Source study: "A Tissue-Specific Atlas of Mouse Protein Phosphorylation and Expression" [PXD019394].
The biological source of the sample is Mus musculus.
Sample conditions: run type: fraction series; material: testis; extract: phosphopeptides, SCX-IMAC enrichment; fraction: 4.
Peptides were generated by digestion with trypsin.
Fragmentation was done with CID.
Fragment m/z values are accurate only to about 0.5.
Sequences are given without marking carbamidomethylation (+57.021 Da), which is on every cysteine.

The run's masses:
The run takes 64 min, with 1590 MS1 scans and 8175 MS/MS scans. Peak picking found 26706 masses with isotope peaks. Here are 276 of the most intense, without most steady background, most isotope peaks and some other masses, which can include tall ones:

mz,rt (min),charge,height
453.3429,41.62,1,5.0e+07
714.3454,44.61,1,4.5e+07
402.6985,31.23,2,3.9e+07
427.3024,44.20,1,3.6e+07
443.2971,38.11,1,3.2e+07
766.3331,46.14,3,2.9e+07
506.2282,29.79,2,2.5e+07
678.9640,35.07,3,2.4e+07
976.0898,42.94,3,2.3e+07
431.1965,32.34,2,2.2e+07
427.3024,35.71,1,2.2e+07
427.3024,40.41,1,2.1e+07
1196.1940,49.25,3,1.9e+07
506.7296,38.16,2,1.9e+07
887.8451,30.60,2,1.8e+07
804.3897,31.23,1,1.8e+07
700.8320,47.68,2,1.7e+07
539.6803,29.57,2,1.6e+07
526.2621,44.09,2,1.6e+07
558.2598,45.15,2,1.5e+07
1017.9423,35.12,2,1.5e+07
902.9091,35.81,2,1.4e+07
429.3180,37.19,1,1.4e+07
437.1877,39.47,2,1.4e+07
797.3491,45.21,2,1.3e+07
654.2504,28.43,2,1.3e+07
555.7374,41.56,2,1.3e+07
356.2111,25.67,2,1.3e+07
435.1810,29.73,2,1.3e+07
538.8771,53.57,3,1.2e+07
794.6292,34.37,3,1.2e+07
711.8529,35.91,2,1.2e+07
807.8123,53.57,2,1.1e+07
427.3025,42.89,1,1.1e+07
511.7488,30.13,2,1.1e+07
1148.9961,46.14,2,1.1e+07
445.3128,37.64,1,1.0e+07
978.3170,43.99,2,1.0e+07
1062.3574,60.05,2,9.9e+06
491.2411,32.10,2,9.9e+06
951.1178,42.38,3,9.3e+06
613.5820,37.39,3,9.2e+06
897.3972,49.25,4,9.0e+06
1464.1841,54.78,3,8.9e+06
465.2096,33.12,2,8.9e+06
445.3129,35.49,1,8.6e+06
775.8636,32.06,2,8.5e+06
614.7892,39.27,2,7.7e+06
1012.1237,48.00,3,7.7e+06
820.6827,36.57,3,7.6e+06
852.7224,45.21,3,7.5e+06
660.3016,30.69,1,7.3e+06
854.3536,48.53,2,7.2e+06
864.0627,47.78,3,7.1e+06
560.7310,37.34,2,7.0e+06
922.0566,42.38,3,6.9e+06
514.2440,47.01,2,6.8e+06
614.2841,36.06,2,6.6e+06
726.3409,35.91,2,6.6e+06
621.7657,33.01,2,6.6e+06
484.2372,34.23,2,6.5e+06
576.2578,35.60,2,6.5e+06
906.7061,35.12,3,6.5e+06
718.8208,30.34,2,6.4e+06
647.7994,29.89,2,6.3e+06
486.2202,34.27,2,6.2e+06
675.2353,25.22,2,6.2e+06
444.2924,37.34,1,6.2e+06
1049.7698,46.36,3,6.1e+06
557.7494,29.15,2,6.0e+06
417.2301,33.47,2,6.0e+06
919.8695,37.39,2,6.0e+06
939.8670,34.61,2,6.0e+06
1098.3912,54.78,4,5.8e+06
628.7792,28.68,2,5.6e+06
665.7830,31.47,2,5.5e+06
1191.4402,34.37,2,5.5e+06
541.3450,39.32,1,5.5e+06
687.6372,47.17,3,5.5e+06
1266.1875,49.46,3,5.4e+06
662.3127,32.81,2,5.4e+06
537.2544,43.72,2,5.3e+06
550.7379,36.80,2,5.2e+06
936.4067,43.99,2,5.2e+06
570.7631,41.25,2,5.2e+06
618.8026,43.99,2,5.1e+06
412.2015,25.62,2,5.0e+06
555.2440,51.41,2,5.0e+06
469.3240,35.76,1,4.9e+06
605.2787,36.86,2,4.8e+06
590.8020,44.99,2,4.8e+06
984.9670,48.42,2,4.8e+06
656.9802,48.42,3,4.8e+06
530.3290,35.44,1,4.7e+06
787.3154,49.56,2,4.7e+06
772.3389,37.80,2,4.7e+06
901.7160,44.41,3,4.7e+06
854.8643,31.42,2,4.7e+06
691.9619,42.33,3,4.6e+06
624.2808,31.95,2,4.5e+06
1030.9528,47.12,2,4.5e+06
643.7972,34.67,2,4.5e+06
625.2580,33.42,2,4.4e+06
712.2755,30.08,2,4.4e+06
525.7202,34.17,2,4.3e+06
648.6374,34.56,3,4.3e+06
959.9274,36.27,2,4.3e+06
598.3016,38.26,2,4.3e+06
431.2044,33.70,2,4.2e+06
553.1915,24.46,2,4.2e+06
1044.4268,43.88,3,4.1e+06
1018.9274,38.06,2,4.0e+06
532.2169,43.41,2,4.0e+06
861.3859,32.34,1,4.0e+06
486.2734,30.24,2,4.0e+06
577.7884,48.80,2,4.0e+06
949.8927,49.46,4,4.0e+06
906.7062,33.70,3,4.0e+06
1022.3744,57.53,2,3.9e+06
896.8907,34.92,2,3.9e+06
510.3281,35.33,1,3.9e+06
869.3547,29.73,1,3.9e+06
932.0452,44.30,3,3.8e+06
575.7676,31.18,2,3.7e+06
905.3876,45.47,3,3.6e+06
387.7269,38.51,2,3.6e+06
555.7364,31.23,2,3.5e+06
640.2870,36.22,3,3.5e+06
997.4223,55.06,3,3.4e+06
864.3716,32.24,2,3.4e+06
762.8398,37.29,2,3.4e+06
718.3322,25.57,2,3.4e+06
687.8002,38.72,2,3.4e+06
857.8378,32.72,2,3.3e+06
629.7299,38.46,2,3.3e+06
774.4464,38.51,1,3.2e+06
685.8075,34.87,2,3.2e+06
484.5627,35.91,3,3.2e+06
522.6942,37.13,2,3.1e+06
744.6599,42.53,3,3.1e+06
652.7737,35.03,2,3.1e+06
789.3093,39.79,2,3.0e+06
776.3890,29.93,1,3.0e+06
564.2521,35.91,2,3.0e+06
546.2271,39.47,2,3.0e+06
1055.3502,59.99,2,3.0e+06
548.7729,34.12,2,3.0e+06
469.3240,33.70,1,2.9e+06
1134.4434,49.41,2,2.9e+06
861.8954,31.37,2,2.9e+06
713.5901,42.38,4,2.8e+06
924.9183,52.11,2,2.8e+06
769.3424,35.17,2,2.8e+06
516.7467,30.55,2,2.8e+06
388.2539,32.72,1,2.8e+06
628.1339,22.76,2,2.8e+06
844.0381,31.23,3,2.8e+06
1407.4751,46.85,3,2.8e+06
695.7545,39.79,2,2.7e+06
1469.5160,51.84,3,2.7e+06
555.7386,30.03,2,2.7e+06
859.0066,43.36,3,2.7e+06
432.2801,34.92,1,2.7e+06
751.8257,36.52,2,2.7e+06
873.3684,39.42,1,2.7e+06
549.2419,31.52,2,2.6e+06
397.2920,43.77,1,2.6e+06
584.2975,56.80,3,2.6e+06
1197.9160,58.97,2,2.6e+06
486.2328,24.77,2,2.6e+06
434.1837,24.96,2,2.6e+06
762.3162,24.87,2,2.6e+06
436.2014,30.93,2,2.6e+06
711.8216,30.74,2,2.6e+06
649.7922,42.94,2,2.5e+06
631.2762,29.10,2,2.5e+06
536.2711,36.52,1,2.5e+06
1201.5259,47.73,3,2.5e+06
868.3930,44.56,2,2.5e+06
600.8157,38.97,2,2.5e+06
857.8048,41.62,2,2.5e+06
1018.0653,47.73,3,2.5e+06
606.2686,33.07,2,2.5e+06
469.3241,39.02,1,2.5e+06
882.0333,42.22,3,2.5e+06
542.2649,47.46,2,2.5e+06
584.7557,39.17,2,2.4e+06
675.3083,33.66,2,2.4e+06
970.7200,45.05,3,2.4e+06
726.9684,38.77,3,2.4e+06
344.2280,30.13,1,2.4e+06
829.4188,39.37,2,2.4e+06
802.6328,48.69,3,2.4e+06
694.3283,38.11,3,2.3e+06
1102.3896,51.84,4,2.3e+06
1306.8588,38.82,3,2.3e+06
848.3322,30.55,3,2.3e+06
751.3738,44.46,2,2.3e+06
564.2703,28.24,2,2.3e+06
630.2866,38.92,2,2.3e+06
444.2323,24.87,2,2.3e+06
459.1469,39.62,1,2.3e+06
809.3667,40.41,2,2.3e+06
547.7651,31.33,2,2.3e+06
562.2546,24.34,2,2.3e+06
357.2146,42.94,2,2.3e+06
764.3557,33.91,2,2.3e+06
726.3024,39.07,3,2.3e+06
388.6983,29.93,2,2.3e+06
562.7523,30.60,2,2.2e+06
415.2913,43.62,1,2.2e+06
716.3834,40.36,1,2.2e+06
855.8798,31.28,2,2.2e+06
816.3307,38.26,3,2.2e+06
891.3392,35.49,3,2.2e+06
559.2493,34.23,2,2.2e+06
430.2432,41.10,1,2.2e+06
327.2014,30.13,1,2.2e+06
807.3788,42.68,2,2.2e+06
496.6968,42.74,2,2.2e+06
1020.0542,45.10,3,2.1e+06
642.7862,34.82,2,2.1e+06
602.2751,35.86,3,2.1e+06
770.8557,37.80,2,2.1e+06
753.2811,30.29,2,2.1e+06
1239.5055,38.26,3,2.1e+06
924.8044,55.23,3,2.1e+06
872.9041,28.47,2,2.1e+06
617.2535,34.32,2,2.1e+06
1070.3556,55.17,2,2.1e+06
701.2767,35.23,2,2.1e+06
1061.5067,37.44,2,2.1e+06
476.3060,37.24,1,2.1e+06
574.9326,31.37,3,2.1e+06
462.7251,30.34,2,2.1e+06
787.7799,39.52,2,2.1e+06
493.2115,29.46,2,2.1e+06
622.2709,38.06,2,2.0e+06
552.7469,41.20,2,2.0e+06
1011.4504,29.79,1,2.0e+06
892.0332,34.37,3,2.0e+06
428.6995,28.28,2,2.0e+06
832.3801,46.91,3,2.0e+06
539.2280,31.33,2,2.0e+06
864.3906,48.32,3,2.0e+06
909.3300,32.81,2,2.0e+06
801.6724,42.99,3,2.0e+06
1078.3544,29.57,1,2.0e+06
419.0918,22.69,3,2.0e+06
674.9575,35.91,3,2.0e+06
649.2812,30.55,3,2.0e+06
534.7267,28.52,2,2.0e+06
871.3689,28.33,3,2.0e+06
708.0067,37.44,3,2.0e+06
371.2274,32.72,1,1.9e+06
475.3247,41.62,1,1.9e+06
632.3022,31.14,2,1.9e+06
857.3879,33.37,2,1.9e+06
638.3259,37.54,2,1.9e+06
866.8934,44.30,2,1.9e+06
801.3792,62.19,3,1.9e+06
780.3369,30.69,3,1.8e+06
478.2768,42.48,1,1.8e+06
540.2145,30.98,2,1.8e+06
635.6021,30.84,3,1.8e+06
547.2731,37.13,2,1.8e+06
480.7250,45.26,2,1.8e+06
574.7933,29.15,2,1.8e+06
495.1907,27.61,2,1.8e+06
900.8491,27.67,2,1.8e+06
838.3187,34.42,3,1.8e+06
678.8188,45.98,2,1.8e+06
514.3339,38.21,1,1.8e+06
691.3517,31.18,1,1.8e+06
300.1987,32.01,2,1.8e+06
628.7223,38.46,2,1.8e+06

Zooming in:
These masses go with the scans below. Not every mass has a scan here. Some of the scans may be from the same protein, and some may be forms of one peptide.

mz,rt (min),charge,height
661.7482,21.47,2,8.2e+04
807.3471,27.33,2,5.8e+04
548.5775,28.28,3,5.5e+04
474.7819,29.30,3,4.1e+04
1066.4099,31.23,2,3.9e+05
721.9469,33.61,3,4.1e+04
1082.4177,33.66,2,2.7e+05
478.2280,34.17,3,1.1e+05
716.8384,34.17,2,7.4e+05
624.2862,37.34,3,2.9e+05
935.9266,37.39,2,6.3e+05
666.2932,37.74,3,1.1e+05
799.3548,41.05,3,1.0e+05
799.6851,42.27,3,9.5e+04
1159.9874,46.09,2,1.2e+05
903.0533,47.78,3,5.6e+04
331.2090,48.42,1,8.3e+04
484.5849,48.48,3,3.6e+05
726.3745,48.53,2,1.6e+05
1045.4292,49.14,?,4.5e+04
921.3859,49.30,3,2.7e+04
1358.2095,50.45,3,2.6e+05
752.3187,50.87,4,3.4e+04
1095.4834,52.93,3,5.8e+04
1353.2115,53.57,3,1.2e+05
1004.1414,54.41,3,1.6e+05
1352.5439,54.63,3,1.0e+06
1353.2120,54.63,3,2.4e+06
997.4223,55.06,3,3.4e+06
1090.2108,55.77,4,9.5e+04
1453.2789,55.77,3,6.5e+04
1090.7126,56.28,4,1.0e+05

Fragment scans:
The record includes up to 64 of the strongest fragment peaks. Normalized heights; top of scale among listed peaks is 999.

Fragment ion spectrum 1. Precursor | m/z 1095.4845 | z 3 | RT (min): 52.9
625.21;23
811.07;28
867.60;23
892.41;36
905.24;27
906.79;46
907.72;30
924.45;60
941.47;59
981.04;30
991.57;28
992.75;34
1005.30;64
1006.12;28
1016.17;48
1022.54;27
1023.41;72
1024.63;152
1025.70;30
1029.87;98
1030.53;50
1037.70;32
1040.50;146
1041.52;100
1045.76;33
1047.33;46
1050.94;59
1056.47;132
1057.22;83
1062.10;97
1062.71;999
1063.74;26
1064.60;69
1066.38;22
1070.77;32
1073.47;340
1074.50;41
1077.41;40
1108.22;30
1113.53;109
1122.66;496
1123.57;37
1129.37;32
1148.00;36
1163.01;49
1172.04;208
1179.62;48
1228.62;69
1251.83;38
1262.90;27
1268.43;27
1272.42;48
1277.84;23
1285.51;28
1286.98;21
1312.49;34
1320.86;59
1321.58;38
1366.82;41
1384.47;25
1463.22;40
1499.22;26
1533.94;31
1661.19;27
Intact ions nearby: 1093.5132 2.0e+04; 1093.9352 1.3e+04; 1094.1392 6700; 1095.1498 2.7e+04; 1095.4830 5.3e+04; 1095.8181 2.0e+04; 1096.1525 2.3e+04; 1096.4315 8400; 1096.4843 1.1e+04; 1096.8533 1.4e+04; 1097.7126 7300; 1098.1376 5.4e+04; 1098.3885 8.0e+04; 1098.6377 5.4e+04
Ion assignments: 1268.43 is y11; 981.04 is y17 2+; 1030.53 is y18 2+; 1122.66 is y20 2+; 1172.04 is y21 2+; 1228.62 is y22 2+; 941.47 is b9; 1040.50 is b10; 1113.53 is y20-H2O 2+; 1179.62 is y22-H3PO4 2+; 924.45 is b9-NH3; 1022.54 is b10-H2O; 1073.47 is y20-H3PO4 2+ or y19 2+; 1062.71 is parent-H3PO4 3+; 1041.52 is b10 13C
Peptide: SPTDEIANLVPSVQYSDKAS[Phospho]LGSDDS[Phospho]TQAK picked at isotope +1
P(correct): 25%
Other possibilities: SPTDEIANLVPSVQYSDKASLGS[Phospho]DDS[Phospho]TQAK picked at isotope +1 (15%); SPTDEIANLVPSVQYSDKAS[Phospho]LGS[Phospho]DDSTQAK picked at isotope +1 (15%); SPTDEIANLVPSVQYSDKAS[Phospho]LGSDDST[Phospho]QAK picked at isotope +1 (10%)

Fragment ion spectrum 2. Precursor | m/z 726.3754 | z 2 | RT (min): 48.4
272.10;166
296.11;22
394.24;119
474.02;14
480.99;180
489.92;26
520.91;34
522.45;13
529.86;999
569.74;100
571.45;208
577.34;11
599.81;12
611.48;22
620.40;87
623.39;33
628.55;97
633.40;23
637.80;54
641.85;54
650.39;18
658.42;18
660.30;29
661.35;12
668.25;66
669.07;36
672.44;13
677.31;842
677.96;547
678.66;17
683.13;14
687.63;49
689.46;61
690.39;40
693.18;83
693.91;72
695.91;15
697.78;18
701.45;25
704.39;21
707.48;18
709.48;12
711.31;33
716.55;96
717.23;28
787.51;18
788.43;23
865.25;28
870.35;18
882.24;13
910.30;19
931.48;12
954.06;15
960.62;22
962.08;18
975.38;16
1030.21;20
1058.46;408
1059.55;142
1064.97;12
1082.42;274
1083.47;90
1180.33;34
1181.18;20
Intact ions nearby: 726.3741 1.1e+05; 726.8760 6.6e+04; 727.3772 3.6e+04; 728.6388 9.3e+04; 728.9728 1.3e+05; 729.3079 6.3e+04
Ion assignments: 272.10 is y2; 623.39 is y5; 1058.46 is y9; 529.86 is y9 2+; 620.40 is y10 2+; 394.24 is b3; 716.55 is b6; 960.62 is y9-H3PO4; 480.99 is y9-H3PO4 2+; 571.45 is y10-H3PO4 2+; 296.11 is b3-H3PO4; 788.43 is b8-H3PO4; 1082.42 is b10-H3PO4; 677.31 is parent-H3PO4 2+; 1059.55 is y9 13C; 1083.47 is b10-H3PO4 13C
Peptide: VLT[Phospho]PPKLGLT[Phospho]PR
P(correct): 99%

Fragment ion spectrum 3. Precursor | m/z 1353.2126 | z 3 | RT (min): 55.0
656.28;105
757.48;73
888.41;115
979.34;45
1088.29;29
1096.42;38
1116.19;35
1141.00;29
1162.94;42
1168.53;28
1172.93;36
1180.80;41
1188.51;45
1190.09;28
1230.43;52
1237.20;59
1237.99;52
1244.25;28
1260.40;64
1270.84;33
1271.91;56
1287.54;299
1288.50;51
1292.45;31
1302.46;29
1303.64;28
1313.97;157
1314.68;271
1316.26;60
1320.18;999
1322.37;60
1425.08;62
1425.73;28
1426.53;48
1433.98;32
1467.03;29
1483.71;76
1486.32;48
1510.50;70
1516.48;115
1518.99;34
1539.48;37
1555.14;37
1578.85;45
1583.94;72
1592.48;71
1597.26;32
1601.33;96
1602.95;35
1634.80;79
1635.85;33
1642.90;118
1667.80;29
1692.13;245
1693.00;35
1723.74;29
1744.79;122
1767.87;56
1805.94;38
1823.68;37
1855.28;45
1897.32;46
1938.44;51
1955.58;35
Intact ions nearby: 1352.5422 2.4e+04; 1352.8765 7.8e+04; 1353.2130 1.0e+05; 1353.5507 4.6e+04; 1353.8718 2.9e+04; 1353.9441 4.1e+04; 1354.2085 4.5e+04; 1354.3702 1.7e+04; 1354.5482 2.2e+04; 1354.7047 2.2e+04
Ion assignments: 656.28 is y6; 757.48 is y7; 888.41 is y8; 1230.43 is y11; 1287.54 is y12; 1190.09 is y21 2+; 1314.68 is y34 3+; 1141.00 is y21-H3PO4 2+; 1823.68 is b16-H3PO4; 1601.33 is b28-H3PO4 2+; 1320.18 is parent-H3PO4 3+; 1288.50 is y12 13C
Peptide: IDEPNT[Phospho]PYHNMIGDDEDAYS[Phospho]DSEGNEVMTPDILAK picked at isotope +2
P(correct): 30%
Other possibilities: IDEPNT[Phospho]PYHNMIGDDEDAYSDS[Phospho]EGNEVMTPDILAK picked at isotope +2 (30%); IDEPNTPYHNMIGDDEDAYS[Phospho]DS[Phospho]EGNEVMTPDILAK picked at isotope +2 (10%)

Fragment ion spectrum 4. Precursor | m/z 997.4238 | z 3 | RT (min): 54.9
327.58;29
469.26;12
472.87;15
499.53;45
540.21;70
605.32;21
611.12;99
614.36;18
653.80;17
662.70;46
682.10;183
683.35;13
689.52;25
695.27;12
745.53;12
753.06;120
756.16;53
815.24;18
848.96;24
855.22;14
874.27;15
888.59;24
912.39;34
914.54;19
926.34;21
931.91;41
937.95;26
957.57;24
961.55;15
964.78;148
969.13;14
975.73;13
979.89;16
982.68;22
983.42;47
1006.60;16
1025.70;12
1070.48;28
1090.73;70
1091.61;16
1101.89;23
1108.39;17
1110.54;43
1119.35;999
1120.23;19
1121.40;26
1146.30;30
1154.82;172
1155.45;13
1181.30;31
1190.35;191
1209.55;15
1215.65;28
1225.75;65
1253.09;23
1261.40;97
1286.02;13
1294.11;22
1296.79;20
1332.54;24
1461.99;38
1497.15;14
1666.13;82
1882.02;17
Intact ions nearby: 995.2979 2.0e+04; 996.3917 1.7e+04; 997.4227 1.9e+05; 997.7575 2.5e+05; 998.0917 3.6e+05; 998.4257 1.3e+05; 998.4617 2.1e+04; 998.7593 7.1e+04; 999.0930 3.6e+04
Ion assignments: 605.32 is y10 2+; 662.70 is y11 2+; 848.96 is y14 2+; 1090.73 is y18 2+; 1119.35 is y19 2+; 1154.82 is y20 2+; 1190.35 is y21 2+; 1225.75 is y22 2+; 1261.40 is y23 2+; 1296.79 is y24 2+; 1332.54 is y25 2+; 888.59 is y25 3+; 912.39 is y26 3+; 540.21 is b7; 611.12 is b8; 682.10 is b9; 753.06 is b10; 1070.48 is y19-H3PO4 2+; 1110.54 is y19-H2O 2+; 1181.30 is y21-H2O 2+; 964.78 is parent-H3PO4 3+
Peptide: [Acetyl]-AAAAAAAAAAGDSDS[Phospho]WDADTFSMEDPVRK
P(correct): 65%
Other possibilities: [Acetyl]-AAAAAAAAAAGDS[Phospho]DSWDADTFSMEDPVRK (30%)

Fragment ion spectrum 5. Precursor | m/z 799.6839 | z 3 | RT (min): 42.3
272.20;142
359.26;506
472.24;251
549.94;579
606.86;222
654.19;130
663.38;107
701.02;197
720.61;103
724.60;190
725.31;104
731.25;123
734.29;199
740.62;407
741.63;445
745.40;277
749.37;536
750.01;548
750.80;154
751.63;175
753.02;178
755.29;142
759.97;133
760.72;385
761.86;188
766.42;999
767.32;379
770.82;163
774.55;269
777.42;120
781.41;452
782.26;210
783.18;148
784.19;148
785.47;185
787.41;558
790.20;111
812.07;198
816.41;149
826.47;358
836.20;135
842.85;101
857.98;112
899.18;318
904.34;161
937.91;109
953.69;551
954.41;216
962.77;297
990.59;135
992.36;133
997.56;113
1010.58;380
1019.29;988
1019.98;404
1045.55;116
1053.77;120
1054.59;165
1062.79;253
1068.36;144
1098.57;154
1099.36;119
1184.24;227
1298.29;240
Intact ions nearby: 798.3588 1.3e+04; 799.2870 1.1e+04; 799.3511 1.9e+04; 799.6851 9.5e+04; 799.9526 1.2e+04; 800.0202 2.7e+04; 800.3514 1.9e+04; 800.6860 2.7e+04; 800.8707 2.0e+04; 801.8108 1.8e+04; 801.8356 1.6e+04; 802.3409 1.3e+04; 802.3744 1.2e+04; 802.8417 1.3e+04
Ion assignments: 272.20 is y2; 359.26 is y3; 472.24 is y4; 745.40 is y7; 816.41 is y8; 1098.57 is y11; 549.94 is y11 2+; 606.86 is y12 2+; 701.02 is y14 2+; 749.37 is y15 2+; 836.20 is y17 2+; 992.36 is y20 2+; 725.31 is b6; 812.07 is b7; 899.18 is b8; 1184.24 is b11; 1298.29 is b12; 826.47 is b16 2+; 962.77 is b19 2+; 1019.29 is b20 2+; 777.42 is b16-H3PO4 2+; 904.34 is b18-H2O 2+; 1010.58 is b20-H2O 2+; 1062.79 is b21 2+ or b22-H3PO4 2+; 766.42 is parent-H3PO4 3+
Peptide: MNS[Phospho]PSQSSPGMNPGQASSVLSPR picked at isotope +1
P(correct): 85%
Other possibilities: MNSPS[Phospho]QSSPGMNPGQASSVLSPR picked at isotope +1 (10%)

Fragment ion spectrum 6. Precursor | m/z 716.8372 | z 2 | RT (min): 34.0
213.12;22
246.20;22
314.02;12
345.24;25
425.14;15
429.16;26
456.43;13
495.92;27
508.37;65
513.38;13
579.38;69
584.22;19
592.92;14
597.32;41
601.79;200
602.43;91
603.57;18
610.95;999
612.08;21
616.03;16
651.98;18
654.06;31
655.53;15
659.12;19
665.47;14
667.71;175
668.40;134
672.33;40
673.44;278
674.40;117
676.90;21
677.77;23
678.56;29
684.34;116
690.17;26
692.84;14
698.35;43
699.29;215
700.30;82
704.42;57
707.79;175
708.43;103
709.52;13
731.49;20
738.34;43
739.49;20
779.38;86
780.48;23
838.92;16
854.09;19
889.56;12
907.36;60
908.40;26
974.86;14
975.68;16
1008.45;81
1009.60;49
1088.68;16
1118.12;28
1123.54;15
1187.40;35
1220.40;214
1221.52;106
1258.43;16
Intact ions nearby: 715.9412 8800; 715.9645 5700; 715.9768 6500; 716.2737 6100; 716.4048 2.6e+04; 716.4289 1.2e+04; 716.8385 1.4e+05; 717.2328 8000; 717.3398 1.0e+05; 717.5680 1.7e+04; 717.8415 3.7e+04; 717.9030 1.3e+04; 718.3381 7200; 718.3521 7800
Ion assignments: 246.20 is y2; 345.24 is y3; 579.38 is y5; 779.38 is y7; 1008.45 is y9; 1220.40 is y11; 610.95 is y11 2+; 668.40 is y12 2+; 213.12 is b2; 654.06 is b6; 1187.40 is b11; 601.79 is y11-H2O 2+; 707.79 is parent-H2O 2+; 780.48 is y7 13C; 1009.60 is y9 13C; 1221.52 is y11 13C
Peptide: PDPDTQAEAYVAR
P(correct): 99%

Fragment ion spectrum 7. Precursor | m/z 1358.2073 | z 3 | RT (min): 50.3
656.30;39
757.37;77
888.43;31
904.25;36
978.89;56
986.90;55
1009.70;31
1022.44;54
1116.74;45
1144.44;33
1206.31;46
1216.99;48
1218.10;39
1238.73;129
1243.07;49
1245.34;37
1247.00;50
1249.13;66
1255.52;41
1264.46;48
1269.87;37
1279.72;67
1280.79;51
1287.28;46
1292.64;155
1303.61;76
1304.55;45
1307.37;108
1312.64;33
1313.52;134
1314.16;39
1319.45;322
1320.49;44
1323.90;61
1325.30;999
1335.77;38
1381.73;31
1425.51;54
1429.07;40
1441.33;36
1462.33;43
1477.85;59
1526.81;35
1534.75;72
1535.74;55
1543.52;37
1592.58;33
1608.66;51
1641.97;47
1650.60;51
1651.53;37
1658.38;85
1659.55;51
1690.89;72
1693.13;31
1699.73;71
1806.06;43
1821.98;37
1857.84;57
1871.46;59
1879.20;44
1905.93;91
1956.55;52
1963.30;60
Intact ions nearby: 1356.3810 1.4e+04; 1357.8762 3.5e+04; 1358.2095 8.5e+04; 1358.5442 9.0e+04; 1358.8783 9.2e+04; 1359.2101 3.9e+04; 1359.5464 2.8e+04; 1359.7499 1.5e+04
Ion assignments: 656.30 is y6; 757.37 is y7; 1303.61 is y12; 1323.90 is y23 2+; 1857.84 is y32 2+; 1238.73 is y32 3+; 1312.64 is b11; 1425.51 is b12; 978.89 is b17 2+; 1658.38 is b28 2+; 1963.30 is b34 2+; 1325.30 is parent-H3PO4 3+; 1304.55 is y12 13C
Peptide: IDEPNTPYHNMIGDDEDAYS[Phospho]DS[Phospho]EGNEVM[Oxidation]TPDILAK picked at isotope +1
P(correct): 45%
Other possibilities: IDEPNTPYHNMIGDDEDAY[Phospho]S[Phospho]DSEGNEVM[Oxidation]TPDILAK picked at isotope +1 (15%); IDEPNT[Phospho]PYHNMIGDDEDAYS[Phospho]DSEGNEVM[Oxidation]TPDILAK picked at isotope +1 (10%); IDEPNTPYHNMIGDDEDAY[Phospho]SDS[Phospho]EGNEVM[Oxidation]TPDILAK picked at isotope +1 (10%)

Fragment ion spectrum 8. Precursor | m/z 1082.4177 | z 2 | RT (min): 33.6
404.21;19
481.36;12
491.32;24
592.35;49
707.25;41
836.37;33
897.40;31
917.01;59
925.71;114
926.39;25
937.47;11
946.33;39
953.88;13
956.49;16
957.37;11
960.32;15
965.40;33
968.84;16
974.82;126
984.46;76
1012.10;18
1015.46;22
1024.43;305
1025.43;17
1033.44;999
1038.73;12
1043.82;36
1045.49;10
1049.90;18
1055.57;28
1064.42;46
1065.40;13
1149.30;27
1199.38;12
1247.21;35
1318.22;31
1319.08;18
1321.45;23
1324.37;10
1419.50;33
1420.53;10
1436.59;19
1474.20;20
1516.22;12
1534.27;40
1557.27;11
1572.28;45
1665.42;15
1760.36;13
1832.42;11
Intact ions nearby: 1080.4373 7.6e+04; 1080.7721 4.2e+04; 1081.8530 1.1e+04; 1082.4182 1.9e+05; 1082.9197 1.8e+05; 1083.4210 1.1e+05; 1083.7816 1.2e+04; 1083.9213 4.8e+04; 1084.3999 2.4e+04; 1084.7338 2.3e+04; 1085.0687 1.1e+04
Ion assignments: 491.32 is y5; 592.35 is y6; 707.25 is y7; 836.37 is y8; 965.40 is y9; 1247.21 is y11; 1318.22 is y12; 1419.50 is y13; 946.33 is y17 2+; 974.82 is y18 2+; 1572.28 is b14; 1149.30 is y11-H3PO4; 1321.45 is y13-H3PO4; 1436.59 is y14-H3PO4; 897.40 is y17-H3PO4 2+; 925.71 is y18-H3PO4 2+; 1033.44 is parent-H3PO4 2+; 1319.08 is y12 13C; 1420.53 is y13 13C
Peptide: SQGPEMDTAS[Phospho]DEEDTSGLSK
P(correct): 90%
Other possibilities: SQGPEMDT[Phospho]ASDEEDTSGLSK (5%)

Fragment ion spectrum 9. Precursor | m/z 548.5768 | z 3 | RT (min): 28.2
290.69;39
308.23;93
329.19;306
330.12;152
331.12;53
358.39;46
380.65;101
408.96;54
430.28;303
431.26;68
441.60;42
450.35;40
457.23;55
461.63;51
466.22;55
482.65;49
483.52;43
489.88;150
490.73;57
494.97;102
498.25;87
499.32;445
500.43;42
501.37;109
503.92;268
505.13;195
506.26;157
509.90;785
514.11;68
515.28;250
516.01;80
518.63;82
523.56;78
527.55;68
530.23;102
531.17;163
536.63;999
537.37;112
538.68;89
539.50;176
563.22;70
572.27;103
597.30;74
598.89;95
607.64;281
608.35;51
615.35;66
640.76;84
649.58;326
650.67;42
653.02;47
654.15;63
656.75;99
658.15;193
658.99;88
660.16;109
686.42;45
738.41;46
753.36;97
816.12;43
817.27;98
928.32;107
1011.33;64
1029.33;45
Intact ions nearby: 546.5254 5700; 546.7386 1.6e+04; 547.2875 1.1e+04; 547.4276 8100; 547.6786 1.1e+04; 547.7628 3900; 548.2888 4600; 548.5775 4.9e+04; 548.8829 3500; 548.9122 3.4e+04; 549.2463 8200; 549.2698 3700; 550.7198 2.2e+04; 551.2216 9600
Ion assignments: 329.19 is y3; 430.28 is y4; 501.37 is y5; 615.35 is y6; 660.16 is y12 2+; 928.32 is b8; 1029.33 is b9; 515.28 is b9 2+; 572.27 is b10 2+; 607.64 is b11 2+; 597.30 is y6-H2O; 466.22 is b9-H3PO4 2+; 523.56 is b10-H3PO4 2+; 598.89 is b11-H2O 2+; 649.58 is b12-H2O 2+; 686.42 is b14-H3PO4 2+; 308.23 is y6 2+ or b3-H2O; 658.15 is b13-H3PO4 2+ or b12 2+; 431.26 is y4 13C
Peptide: S[Phospho]GTT[Phospho]PKPVTNATPGR
P(correct): 45%
Other possibilities: SGT[Phospho]T[Phospho]PKPVTNATPGR (40%); S[Phospho]GT[Phospho]TPKPVTNATPGR (10%)

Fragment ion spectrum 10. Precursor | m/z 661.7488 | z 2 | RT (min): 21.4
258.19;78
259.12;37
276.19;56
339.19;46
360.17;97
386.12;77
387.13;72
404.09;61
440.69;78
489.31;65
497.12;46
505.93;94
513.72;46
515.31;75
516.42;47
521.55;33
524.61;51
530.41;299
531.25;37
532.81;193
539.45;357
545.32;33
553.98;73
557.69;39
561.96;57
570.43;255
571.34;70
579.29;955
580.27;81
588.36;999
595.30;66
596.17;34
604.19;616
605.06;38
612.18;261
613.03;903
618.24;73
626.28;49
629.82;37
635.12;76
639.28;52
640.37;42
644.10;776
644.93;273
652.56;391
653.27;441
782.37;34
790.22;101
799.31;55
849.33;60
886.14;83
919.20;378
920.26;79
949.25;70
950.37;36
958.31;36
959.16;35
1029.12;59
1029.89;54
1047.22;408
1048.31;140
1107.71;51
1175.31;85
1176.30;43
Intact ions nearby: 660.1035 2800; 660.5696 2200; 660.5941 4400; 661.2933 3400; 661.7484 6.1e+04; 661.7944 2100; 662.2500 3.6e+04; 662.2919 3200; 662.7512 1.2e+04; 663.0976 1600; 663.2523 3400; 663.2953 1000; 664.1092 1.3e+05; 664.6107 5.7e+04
Ion assignments: 404.09 is y3; 799.31 is y6; 886.14 is y7; 790.22 is b7; 919.20 is b8; 1047.22 is b9; 1175.31 is b10; 588.36 is b10 2+; 386.12 is y3-H2O; 513.72 is y9-H3PO4 2+; 339.19 is b4-H3PO4; 505.93 is b5-H2O; 949.25 is b9-H3PO4; 539.45 is b10-H3PO4 2+; 613.03 is parent-H3PO4 2+; 652.56 is parent-H2O 2+; 920.26 is b8 13C; 950.37 is b9-H3PO4 13C; 1048.31 is b9 13C; 1176.30 is b10 13C
Peptide: TPS[Phospho]ASHEEQQE
P(correct): 50%
Other possibilities: T[Phospho]PSASHEEQQE (50%)

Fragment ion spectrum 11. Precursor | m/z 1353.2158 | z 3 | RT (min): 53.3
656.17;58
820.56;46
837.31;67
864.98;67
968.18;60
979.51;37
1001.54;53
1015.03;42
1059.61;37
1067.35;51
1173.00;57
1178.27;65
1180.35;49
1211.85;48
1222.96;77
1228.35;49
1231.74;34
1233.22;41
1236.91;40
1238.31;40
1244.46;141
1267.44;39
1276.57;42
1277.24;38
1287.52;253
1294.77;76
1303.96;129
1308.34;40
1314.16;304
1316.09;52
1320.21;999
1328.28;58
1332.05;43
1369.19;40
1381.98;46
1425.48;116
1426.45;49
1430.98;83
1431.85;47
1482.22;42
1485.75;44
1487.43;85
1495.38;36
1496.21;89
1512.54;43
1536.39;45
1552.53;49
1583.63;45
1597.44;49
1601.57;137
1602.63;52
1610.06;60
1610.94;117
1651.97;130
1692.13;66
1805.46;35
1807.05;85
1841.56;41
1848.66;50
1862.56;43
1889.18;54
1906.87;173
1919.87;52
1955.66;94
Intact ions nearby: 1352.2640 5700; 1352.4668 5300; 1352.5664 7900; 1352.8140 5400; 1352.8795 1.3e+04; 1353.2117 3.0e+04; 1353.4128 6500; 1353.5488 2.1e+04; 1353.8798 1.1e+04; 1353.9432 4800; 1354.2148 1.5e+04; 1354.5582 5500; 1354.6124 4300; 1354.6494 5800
Ion assignments: 656.17 is y6; 837.31 is y7; 968.18 is y8; 1496.21 is y13; 1583.63 is y14; 1287.52 is y22 2+; 1316.09 is y23 2+; 1425.48 is b12; 1597.44 is b14; 1841.56 is b16; 1236.91 is b21 2+; 1430.98 is b25 2+; 1610.06 is b28 2+; 1807.05 is b31 2+; 1955.66 is b34 2+; 1178.27 is y10-H2O; 1238.31 is y22-H3PO4 2+; 1651.97 is b29-H3PO4 2+; 1601.57 is b28-NH3 2+ or b28-H2O 2+; 1320.21 is parent-H3PO4 3+; 1426.45 is b12 13C
Peptide: IDEPNTPYHNMIGDDEDAY[Phospho]SDSEGNEVMT[Phospho]PDILAK picked at isotope +2
P(correct): 30%
Other possibilities: IDEPNTPYHNMIGDDEDAYS[Phospho]DSEGNEVMT[Phospho]PDILAK picked at isotope +2 (30%); IDEPNTPYHNMIGDDEDAYS[Phospho]DSEGN[Deamidated]EVMT[Phospho]PDILAK picked at isotope +1 (10%); IDEPNTPYHNMIGDDEDAYSDS[Phospho]EGNEVMT[Phospho]PDILAK picked at isotope +2 (10%)

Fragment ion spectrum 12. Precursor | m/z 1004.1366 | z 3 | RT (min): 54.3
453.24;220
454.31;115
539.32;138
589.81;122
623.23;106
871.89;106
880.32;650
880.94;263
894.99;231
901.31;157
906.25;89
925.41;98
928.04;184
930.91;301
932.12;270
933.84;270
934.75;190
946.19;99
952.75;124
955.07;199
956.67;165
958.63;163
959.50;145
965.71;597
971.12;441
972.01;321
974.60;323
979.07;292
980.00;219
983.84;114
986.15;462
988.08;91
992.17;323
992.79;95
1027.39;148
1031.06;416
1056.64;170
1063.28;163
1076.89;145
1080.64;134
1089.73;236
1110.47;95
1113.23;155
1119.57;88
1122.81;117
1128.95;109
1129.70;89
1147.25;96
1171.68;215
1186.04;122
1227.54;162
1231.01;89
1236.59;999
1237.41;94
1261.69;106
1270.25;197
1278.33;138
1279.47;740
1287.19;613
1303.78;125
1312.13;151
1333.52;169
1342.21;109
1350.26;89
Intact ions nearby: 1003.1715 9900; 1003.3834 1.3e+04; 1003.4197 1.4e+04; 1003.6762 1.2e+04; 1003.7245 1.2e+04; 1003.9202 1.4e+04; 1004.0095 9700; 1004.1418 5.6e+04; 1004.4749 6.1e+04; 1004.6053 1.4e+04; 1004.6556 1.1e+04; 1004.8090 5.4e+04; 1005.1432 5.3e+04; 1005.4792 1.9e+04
Ion assignments: 453.24 is y3; 623.23 is y5; 880.32 is y8; 589.81 is y11 2+; 930.91 is y16 2+; 974.60 is y17 2+; 1031.06 is y18 2+; 1236.59 is y22 2+; 1287.19 is y23 2+; 539.32 is b5; 965.71 is b17 2+; 1279.47 is b24 2+; 1261.69 is y12-H3PO4; 956.67 is b17-H2O 2+; 1080.64 is y19 2+ or y11-H3PO4; 971.12 is parent-H3PO4 3+
Peptide: [Gln->pyro-Glu]-QVVQTPNTVLSTPFRT[Phospho]PSNGAEGLT[Phospho]PR
P(correct): 50%
Other possibilities: [Gln->pyro-Glu]-QVVQTPNTVLST[Phospho]PFRTPSNGAEGLT[Phospho]PR (35%); [Gln->pyro-Glu]-QVVQTPNTVLSTPFRT[Phospho]PS[Phospho]NGAEGLTPR (5%)

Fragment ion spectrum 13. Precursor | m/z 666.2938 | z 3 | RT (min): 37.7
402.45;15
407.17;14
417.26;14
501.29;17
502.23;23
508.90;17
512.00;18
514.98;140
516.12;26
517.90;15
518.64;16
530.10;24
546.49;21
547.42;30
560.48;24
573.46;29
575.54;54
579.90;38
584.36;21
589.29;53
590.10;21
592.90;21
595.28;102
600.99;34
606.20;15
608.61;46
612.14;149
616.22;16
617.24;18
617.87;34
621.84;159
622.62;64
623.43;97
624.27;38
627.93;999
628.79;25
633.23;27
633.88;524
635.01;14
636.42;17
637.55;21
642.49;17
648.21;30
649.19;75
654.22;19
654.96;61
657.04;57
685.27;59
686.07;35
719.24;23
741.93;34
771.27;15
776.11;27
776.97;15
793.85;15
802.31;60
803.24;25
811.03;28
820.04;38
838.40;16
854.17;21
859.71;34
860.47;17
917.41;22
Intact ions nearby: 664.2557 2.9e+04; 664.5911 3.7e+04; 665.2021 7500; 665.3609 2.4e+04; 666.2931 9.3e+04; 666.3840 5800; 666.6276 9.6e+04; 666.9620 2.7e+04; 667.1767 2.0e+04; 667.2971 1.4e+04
Ion assignments: 685.27 is y12 2+; 612.14 is y16 3+; 627.93 is b5; 802.31 is b7; 530.10 is b5-H3PO4; 514.98 is b4 or y9 2+; 633.88 is parent-H3PO4 3+; 628.79 is b5 13C
Peptide: YPS[Phospho]SISSS[Phospho]PQKDLTQAK
P(correct): 55%
Other possibilities: YPSS[Phospho]ISSS[Phospho]PQKDLTQAK (20%); YPS[Phospho]SISS[Phospho]SPQKDLTQAK (10%)

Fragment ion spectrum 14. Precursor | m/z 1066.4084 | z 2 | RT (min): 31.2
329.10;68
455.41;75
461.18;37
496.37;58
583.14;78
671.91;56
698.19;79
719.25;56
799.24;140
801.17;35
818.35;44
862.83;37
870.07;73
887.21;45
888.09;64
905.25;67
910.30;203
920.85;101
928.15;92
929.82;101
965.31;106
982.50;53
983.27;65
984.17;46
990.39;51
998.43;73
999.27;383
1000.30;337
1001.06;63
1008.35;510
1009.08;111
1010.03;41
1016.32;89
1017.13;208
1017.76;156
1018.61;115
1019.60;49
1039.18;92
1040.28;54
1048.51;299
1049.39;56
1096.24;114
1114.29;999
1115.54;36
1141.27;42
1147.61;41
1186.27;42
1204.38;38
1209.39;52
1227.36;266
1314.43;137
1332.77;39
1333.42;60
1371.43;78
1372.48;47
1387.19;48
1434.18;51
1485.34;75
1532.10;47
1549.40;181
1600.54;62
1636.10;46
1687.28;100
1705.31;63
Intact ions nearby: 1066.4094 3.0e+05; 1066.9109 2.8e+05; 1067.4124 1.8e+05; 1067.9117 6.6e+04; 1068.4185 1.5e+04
Ion assignments: 329.10 is y3; 583.14 is y5; 698.19 is y6; 799.24 is y7; 928.15 is y8; 1114.29 is y10; 1227.36 is y11; 1314.43 is y12; 1371.43 is y13; 1600.54 is y15; 929.82 is y17 2+; 965.31 is y18 2+; 818.35 is b8; 905.25 is b9; 1204.38 is b12; 1333.42 is b13; 1549.40 is b15; 910.30 is y8-H2O; 1016.32 is y10-H3PO4; 1096.24 is y10-H2O; 1209.39 is y11-H2O; 920.85 is y17-H2O 2+; 801.17 is b8-NH3; 887.21 is b9-H2O; 888.09 is b9-NH3; 990.39 is a10; 1017.13 is parent-H3PO4 2+; 1372.48 is y13 13C
Peptide: AMAEEDNGSIGEETDSS[Phospho]PGR
P(correct): 90%
Other possibilities: AMAEEDNGSIGEETDS[Phospho]SPGR (5%)

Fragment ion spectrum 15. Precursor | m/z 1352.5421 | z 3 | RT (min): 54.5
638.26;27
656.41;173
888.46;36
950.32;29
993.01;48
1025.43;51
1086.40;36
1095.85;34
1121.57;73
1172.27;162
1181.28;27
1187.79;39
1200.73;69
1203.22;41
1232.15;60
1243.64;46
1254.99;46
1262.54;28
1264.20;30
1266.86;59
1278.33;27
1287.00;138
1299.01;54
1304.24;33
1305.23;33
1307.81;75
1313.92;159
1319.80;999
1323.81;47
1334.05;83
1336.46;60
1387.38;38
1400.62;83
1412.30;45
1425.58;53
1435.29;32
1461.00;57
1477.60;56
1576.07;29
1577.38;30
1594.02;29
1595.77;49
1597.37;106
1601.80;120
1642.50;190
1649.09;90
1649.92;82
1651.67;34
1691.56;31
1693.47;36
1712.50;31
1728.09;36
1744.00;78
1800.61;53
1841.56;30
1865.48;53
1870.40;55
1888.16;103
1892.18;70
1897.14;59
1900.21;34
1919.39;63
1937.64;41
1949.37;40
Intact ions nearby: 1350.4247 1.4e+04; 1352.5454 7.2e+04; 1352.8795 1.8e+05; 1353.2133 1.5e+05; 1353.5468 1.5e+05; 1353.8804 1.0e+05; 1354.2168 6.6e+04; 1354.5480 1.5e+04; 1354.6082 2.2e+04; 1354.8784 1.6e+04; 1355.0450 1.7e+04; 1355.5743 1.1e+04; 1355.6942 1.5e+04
Ion assignments: 656.41 is y6; 888.46 is y8; 1172.27 is y20 2+; 1425.58 is b12; 1323.81 is y24-H3PO4 2+; 1651.67 is b29-H3PO4 2+; 1319.80 is parent-H3PO4 3+
Peptide: IDEPNTPYHNMIGDDEDAYS[Phospho]DS[Phospho]EGNEVMTPDILAK
P(correct): 50%
Other possibilities: IDEPNTPYHNMIGDDEDAYS[Phospho]DSEGNEVMT[Phospho]PDILAK (20%); IDEPNTPYHNMIGDDEDAYSDS[Phospho]EGNEVMT[Phospho]PDILAK (15%); IDEPNTPYHNMIGDDEDAY[Phospho]SDS[Phospho]EGNEVMTPDILAK (5%)

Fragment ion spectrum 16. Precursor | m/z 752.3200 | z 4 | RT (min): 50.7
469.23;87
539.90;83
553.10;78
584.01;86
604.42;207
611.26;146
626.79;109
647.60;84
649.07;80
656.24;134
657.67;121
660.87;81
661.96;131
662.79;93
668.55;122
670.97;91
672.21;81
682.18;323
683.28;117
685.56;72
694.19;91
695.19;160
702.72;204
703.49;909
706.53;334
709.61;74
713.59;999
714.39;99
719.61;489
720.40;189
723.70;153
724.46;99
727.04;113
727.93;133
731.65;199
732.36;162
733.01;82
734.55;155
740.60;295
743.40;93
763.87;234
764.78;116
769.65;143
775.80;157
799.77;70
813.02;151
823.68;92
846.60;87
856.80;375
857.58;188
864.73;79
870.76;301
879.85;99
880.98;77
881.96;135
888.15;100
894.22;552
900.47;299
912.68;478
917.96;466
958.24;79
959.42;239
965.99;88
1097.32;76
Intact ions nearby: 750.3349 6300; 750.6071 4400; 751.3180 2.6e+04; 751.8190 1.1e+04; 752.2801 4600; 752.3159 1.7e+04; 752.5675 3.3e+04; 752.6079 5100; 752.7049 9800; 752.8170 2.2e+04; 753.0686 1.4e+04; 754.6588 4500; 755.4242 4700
Ion assignments: 743.40 is y6; 670.97 is y11 2+; 706.53 is y12 2+; 856.80 is y14 2+; 900.47 is y15 2+; 958.24 is y16 2+; 870.76 is y24 3+; 894.22 is y25 3+; 917.96 is y26 3+; 469.23 is b6; 611.26 is b8; 682.18 is b9; 604.42 is b14 2+; 727.93 is parent-H3PO4 4+; 683.28 is b9 13C
Peptide: [Acetyl]-AAAAAAAAAAGDS[Phospho]DSWDADTFSM[Oxidation]EDPVRK
P(correct): 95%

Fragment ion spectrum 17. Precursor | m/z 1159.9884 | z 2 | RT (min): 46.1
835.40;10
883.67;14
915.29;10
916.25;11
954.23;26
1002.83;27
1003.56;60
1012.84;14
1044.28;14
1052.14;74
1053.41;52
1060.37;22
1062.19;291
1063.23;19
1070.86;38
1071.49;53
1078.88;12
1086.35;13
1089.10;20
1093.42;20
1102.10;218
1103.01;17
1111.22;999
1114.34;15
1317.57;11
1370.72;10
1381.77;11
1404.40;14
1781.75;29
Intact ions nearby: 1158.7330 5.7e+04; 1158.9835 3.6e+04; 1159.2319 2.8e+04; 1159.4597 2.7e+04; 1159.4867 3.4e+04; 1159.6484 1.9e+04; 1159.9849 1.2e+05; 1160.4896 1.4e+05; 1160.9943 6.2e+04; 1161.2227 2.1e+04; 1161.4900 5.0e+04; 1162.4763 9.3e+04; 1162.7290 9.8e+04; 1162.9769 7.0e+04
Ion assignments: 1781.75 is y15; 1404.40 is b10
Peptide: Y[Phospho]FM[Oxidation]HAY[Phospho]NTISGHMLKTTK
P(correct): 20%
Other possibilities: YFM[Oxidation]HAY[Phospho]NT[Phospho]ISGHMLKTTK (10%); Y[Phospho]FM[Oxidation]HAYNT[Phospho]ISGHMLKTTK (10%)

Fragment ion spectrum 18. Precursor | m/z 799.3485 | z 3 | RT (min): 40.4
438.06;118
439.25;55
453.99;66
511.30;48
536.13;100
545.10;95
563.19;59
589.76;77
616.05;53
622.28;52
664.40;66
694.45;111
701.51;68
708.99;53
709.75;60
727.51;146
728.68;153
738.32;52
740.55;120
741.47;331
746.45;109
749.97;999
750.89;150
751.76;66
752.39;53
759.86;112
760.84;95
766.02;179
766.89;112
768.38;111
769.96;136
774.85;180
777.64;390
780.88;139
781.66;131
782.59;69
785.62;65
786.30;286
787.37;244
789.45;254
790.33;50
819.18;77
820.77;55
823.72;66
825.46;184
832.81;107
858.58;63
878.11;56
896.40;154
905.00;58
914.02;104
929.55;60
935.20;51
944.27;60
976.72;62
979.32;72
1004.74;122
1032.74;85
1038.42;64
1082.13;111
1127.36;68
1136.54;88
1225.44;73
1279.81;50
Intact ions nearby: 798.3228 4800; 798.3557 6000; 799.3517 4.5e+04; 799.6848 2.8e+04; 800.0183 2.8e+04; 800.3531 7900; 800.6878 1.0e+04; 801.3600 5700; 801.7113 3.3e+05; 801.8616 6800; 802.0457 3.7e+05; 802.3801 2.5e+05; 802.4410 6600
Ion assignments: 738.32 is y6; 825.46 is y7; 896.40 is y8; 589.76 is y11 2+; 789.45 is y15 2+; 832.81 is y16 2+; 1032.74 is y20 2+; 819.18 is b8; 786.30 is b16 2+; 727.51 is y7-H3PO4; 935.20 is y19-H3PO4 2+; 777.64 is b16-H2O 2+; 914.02 is b19-H2O 2+; 740.55 is y15-H3PO4 2+ or y14 2+
Peptide: MNSPSQSSPGMNPGQASSVLS[Phospho]PR
P(correct): 95%

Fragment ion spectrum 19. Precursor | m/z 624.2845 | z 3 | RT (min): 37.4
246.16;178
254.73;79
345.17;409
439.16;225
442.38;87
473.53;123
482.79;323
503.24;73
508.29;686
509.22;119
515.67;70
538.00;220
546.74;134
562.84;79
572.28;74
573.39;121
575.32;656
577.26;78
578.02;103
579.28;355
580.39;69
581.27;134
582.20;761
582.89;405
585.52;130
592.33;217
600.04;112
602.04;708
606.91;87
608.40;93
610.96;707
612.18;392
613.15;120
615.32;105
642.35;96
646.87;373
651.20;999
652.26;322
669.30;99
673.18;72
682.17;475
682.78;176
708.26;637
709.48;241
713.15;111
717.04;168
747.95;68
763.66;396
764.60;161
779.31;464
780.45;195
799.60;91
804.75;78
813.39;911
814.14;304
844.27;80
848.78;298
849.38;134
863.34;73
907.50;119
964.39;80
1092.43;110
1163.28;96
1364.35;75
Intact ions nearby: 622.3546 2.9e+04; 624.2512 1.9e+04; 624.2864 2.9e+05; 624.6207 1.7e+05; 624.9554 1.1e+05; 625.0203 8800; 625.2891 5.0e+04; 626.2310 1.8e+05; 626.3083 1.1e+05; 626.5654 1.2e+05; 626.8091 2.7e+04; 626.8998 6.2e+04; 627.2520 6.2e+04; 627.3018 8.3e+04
Relative to scan 6, the neutral mass is about 438.17 Da heavier. The peaks in common include scan 6's y2, y3, y5, y7 and y11 2+. Moved by the same mass: scan 6's b2 to 651.20 (b6 here), b6 to 1092.43 (b10 here).
Ion assignments: 246.16 is y2; 345.17 is y3; 508.29 is y4; 254.73 is y4 2+; 579.28 is y5; 708.26 is y6; 779.31 is y7; 907.50 is y8; 610.96 is y11 2+; 717.04 is y13 2+; 439.16 is b4; 651.20 is b6; 863.34 is b8; 964.39 is b9; 482.79 is b9 2+; 1092.43 is b10; 546.74 is b10 2+; 582.20 is b11 2+; 646.87 is b12 2+; 682.17 is b13 2+; 763.66 is b14 2+; 813.39 is b15 2+; 848.78 is b16 2+; 573.39 is b11-H2O 2+; 673.18 is b13-H2O 2+; 509.22 is y4 13C; 580.39 is y5 13C; 652.26 is b6 13C; 780.45 is y7 13C
Peptide: PEPDPDPDTQAEAYVAR
P(correct): 99%

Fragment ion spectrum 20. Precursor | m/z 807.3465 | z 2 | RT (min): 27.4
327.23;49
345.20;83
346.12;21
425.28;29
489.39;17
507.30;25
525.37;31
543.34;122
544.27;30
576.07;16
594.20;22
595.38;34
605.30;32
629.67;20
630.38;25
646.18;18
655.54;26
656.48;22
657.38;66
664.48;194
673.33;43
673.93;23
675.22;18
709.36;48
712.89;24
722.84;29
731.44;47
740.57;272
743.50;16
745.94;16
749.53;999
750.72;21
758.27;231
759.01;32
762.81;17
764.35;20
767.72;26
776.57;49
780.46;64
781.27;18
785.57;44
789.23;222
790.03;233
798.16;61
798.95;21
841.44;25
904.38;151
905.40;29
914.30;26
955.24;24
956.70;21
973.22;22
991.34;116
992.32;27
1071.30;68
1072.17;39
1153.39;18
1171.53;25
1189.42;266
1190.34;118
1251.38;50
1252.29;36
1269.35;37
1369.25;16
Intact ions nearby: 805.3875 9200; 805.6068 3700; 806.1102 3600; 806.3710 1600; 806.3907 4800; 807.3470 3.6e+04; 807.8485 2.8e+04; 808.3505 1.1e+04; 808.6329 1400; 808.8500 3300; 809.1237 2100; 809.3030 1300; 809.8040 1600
Ion assignments: 345.20 is y3; 543.34 is y5; 657.38 is y6; 904.38 is y8; 991.34 is y9; 1189.42 is y11; 425.28 is b4; 1071.30 is b10; 1269.35 is b12; 673.33 is y13-H3PO4 2+; 605.30 is b6-H2O; 1251.38 is b12-H2O; 758.27 is parent-H3PO4 2+; 544.27 is y5 13C; 905.40 is y8 13C; 992.32 is y9 13C; 1072.17 is b10 13C; 1190.34 is y11 13C
Peptide: LGSS[Phospho]PTSSCNPTPTK
P(correct): 90%
Other possibilities: LGS[Phospho]SPTSSCNPTPTK (5%)

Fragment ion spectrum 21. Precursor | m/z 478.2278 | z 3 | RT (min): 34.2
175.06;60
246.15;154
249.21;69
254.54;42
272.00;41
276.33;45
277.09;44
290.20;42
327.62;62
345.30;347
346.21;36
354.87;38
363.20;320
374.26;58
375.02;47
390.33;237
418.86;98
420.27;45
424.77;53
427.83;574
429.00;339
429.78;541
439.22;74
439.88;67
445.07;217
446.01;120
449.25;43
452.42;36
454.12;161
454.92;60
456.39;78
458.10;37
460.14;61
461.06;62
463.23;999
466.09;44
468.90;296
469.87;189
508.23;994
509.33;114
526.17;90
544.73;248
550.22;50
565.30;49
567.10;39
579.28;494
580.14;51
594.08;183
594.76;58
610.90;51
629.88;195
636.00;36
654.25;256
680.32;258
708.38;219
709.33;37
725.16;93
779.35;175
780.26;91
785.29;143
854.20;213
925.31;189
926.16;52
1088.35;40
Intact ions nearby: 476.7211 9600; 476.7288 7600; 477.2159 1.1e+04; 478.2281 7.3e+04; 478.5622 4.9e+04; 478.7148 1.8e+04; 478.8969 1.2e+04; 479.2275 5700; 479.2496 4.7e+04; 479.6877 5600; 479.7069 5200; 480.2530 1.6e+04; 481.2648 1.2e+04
The same neutral mass as scan 6, in a different charge state and at about the same time. Recurring here: that scan's b6, y2, y3, y5, y7 and y11 2+.
Ion assignments: 175.06 is y1; 246.15 is y2; 345.30 is y3; 508.23 is y4; 579.28 is y5; 290.20 is y5 2+; 708.38 is y6; 779.35 is y7; 390.33 is y7 2+; 610.90 is y11 2+; 526.17 is b5; 654.25 is b6; 327.62 is b6 2+; 725.16 is b7; 363.20 is b7 2+; 854.20 is b8; 427.83 is b8 2+; 925.31 is b9; 463.23 is b9 2+; 1088.35 is b10; 544.73 is b10 2+; 594.08 is b11 2+; 629.88 is b12 2+; 418.86 is b8-H2O 2+; 454.12 is y8 2+ or b9-H2O 2+; 509.33 is y4 13C; 580.14 is y5 13C; 709.33 is y6 13C; 780.26 is y7 13C; 926.16 is b9 13C
Peptide: PDPDTQAEAYVAR
P(correct): 99%

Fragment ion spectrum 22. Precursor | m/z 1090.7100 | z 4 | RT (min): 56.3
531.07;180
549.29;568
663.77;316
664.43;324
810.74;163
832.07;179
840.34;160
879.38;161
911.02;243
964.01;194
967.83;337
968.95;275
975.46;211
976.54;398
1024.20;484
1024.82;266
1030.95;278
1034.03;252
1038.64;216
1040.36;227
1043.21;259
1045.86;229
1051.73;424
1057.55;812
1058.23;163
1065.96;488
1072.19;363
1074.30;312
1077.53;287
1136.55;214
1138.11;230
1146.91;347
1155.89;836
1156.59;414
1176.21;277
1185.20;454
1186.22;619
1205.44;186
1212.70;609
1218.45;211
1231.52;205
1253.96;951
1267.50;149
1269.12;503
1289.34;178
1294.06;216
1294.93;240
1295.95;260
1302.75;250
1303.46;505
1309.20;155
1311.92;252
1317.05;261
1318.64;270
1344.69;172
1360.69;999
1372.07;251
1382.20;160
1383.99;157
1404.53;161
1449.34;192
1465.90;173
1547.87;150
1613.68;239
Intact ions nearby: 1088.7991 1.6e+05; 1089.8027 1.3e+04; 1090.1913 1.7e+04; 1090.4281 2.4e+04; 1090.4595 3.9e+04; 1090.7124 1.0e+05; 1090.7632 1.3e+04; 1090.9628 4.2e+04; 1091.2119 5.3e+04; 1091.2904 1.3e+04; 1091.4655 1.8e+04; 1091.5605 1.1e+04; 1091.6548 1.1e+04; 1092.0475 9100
Ion assignments: 1360.69 is y11; 976.54 is y16 2+; 1034.03 is y17 2+; 1155.89 is y19 2+; 1212.70 is y20 2+; 1269.12 is y21 2+; 1077.53 is y27 3+; 1146.91 is b19 2+; 1311.92 is b22 2+; 1040.36 is b18-H3PO4 2+; 1267.50 is a10; 1065.96 is parent-H3PO4 4+
Peptide: YIES[Phospho]PLESES[Phospho]PNDSLILEDDSEDFISDNREENQNVR picked at isotope +2
P(correct): 45%
Other possibilities: YIES[Phospho]PLESESPNDS[Phospho]LILEDDSEDFISDNREENQNVR picked at isotope +2 (10%); YIES[Phospho]PLES[Phospho]ESPNDSLILEDDSEDFISDNREENQNVR picked at isotope +2 (10%); YIESPLES[Phospho]ES[Phospho]PNDSLILEDDSEDFISDNREENQNVR picked at isotope +2 (10%)

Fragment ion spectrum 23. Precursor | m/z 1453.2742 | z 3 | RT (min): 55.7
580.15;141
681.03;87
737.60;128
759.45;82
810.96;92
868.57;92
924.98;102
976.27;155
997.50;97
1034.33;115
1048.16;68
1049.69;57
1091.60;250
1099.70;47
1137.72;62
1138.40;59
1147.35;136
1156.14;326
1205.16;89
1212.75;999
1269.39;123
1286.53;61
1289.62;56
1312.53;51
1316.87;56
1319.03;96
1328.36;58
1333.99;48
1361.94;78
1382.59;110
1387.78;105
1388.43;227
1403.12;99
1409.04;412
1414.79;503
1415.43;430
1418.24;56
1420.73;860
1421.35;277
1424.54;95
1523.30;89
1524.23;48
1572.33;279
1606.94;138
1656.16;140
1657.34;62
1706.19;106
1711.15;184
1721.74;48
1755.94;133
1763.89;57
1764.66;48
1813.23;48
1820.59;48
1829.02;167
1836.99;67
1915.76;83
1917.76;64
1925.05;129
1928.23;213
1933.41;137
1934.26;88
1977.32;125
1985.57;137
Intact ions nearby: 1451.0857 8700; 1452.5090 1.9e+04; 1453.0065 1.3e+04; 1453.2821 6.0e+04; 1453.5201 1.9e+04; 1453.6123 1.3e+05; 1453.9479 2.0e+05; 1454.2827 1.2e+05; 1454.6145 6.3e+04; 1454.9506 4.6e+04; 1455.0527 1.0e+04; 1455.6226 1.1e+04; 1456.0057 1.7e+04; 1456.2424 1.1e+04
Ion assignments: 759.45 is y6; 580.15 is y9 2+; 681.03 is y11 2+; 737.60 is y12 2+; 810.96 is y13 2+; 868.57 is y14 2+; 1034.33 is y17 2+; 1091.60 is y18 2+; 1156.14 is y19 2+; 1212.75 is y20 2+; 1269.39 is y21 2+; 1409.04 is y23 2+; 1572.33 is y26 2+; 1656.16 is y27 2+; 1763.89 is y29 2+; 1933.41 is y32 2+; 1312.53 is b11; 1606.94 is y27-H3PO4 2+; 1711.15 is y28-H2O 2+; 1836.99 is b16-H3PO4; 1917.76 is b16-NH3; 1137.72 is b19-H2O 2+; 1420.73 is parent-H3PO4 3+
Peptide: YIESPLESES[Phospho]PNDS[Phospho]LILEDDSEDFISDNREENQNVR
P(correct): 90%

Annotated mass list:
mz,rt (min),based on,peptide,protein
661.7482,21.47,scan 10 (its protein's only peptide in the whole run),TPS[Phospho]ASHEEQQE (site uncertain),Sgta (rests on one peptide)
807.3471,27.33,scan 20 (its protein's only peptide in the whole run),LGSS[Phospho]PTSSCNPTPTK (site uncertain),Specc1 (rests on one peptide)
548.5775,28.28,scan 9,S[Phospho]GTT[Phospho]PKPVTNATPGR (site uncertain),Cdc5l
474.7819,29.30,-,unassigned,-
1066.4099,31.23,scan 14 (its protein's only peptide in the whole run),AMAEEDNGSIGEETDSS[Phospho]PGR (site uncertain),Stim1 (rests on one peptide)
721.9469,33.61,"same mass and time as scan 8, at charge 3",SQGPEMDTAS[Phospho]DEEDTSGLSK (site uncertain),Ankrd48
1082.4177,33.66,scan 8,SQGPEMDTAS[Phospho]DEEDTSGLSK (site uncertain),Ankrd48
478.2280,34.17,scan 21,PDPDTQAEAYVAR,Fbxw9
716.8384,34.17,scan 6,PDPDTQAEAYVAR,Fbxw9
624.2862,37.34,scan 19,PEPDPDPDTQAEAYVAR,Fbxw9
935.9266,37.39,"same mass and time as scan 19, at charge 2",PEPDPDPDTQAEAYVAR,Fbxw9
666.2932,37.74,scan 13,YPS[Phospho]SISSS[Phospho]PQKDLTQAK (site uncertain),Ubap2l
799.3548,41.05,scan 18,MNSPSQSSPGMNPGQASSVLS[Phospho]PR,Ncoa2
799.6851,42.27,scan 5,MNS[Phospho]PSQSSPGMNPGQASSVLSPR picked at isotope +1 (site uncertain),Ncoa2
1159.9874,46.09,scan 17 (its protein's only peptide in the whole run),Y[Phospho]FM[Oxidation]HAY[Phospho]NTISGHMLKTTK (only a guess),"Dlgap4, if the peptide is right (rests on one peptide)"
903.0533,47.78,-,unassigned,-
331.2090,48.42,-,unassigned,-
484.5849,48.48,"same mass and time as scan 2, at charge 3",VLT[Phospho]PPKLGLT[Phospho]PR,Fbxw9
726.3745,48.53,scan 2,VLT[Phospho]PPKLGLT[Phospho]PR,Fbxw9
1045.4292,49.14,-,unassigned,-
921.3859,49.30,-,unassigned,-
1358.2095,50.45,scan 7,IDEPNTPYHNMIGDDEDAYS[Phospho]DS[Phospho]EGNEVM[Oxidation]TPDILAK picked at isotope +1 (only a guess),"Ppp1r2, if the peptide is right"
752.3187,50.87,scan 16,[Acetyl]-AAAAAAAAAAGDS[Phospho]DSWDADTFSM[Oxidation]EDPVRK,Eif3j2 (or a close relative)
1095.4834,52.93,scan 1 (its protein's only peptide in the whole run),SPTDEIANLVPSVQYSDKAS[Phospho]LGSDDS[Phospho]TQAK picked at isotope +1 (only a guess),"Adcy9, if the peptide is right (rests on one peptide)"
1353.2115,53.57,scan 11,IDEPNTPYHNMIGDDEDAY[Phospho]SDSEGNEVMT[Phospho]PDILAK picked at isotope +2 (only a guess),"Ppp1r2, if the peptide is right"
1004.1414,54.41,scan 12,[Gln->pyro-Glu]-QVVQTPNTVLSTPFRT[Phospho]PSNGAEGLT[Phospho]PR (site uncertain),Cdc5l
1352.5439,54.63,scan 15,IDEPNTPYHNMIGDDEDAYS[Phospho]DS[Phospho]EGNEVMTPDILAK (site uncertain),Ppp1r2
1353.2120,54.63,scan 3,IDEPNT[Phospho]PYHNMIGDDEDAYS[Phospho]DSEGNEVMTPDILAK picked at isotope +2 (only a guess),"Ppp1r2, if the peptide is right"
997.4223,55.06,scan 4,[Acetyl]-AAAAAAAAAAGDSDS[Phospho]WDADTFSMEDPVRK (site uncertain),Eif3j2 (or a close relative)
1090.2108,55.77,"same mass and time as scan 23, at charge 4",YIESPLESES[Phospho]PNDS[Phospho]LILEDDSEDFISDNREENQNVR,Mphosph8
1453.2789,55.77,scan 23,YIESPLESES[Phospho]PNDS[Phospho]LILEDDSEDFISDNREENQNVR,Mphosph8
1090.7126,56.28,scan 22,YIES[Phospho]PLESES[Phospho]PNDSLILEDDSEDFISDNREENQNVR picked at isotope +2 (only a guess),"Mphosph8, if the peptide is right"

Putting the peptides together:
- Scans 2, 6, 19 and 21: 3 peptides of F-box/WD repeat-containing protein 9 (Fbxw9, F8VPX2). These scans cover residues 20-48 of its 458 residues.
- Scans 9 and 12: 2 peptides of Cell division cycle 5-like protein (Cdc5l, Q6A068). These scans cover residues 400-441 of its 802 residues.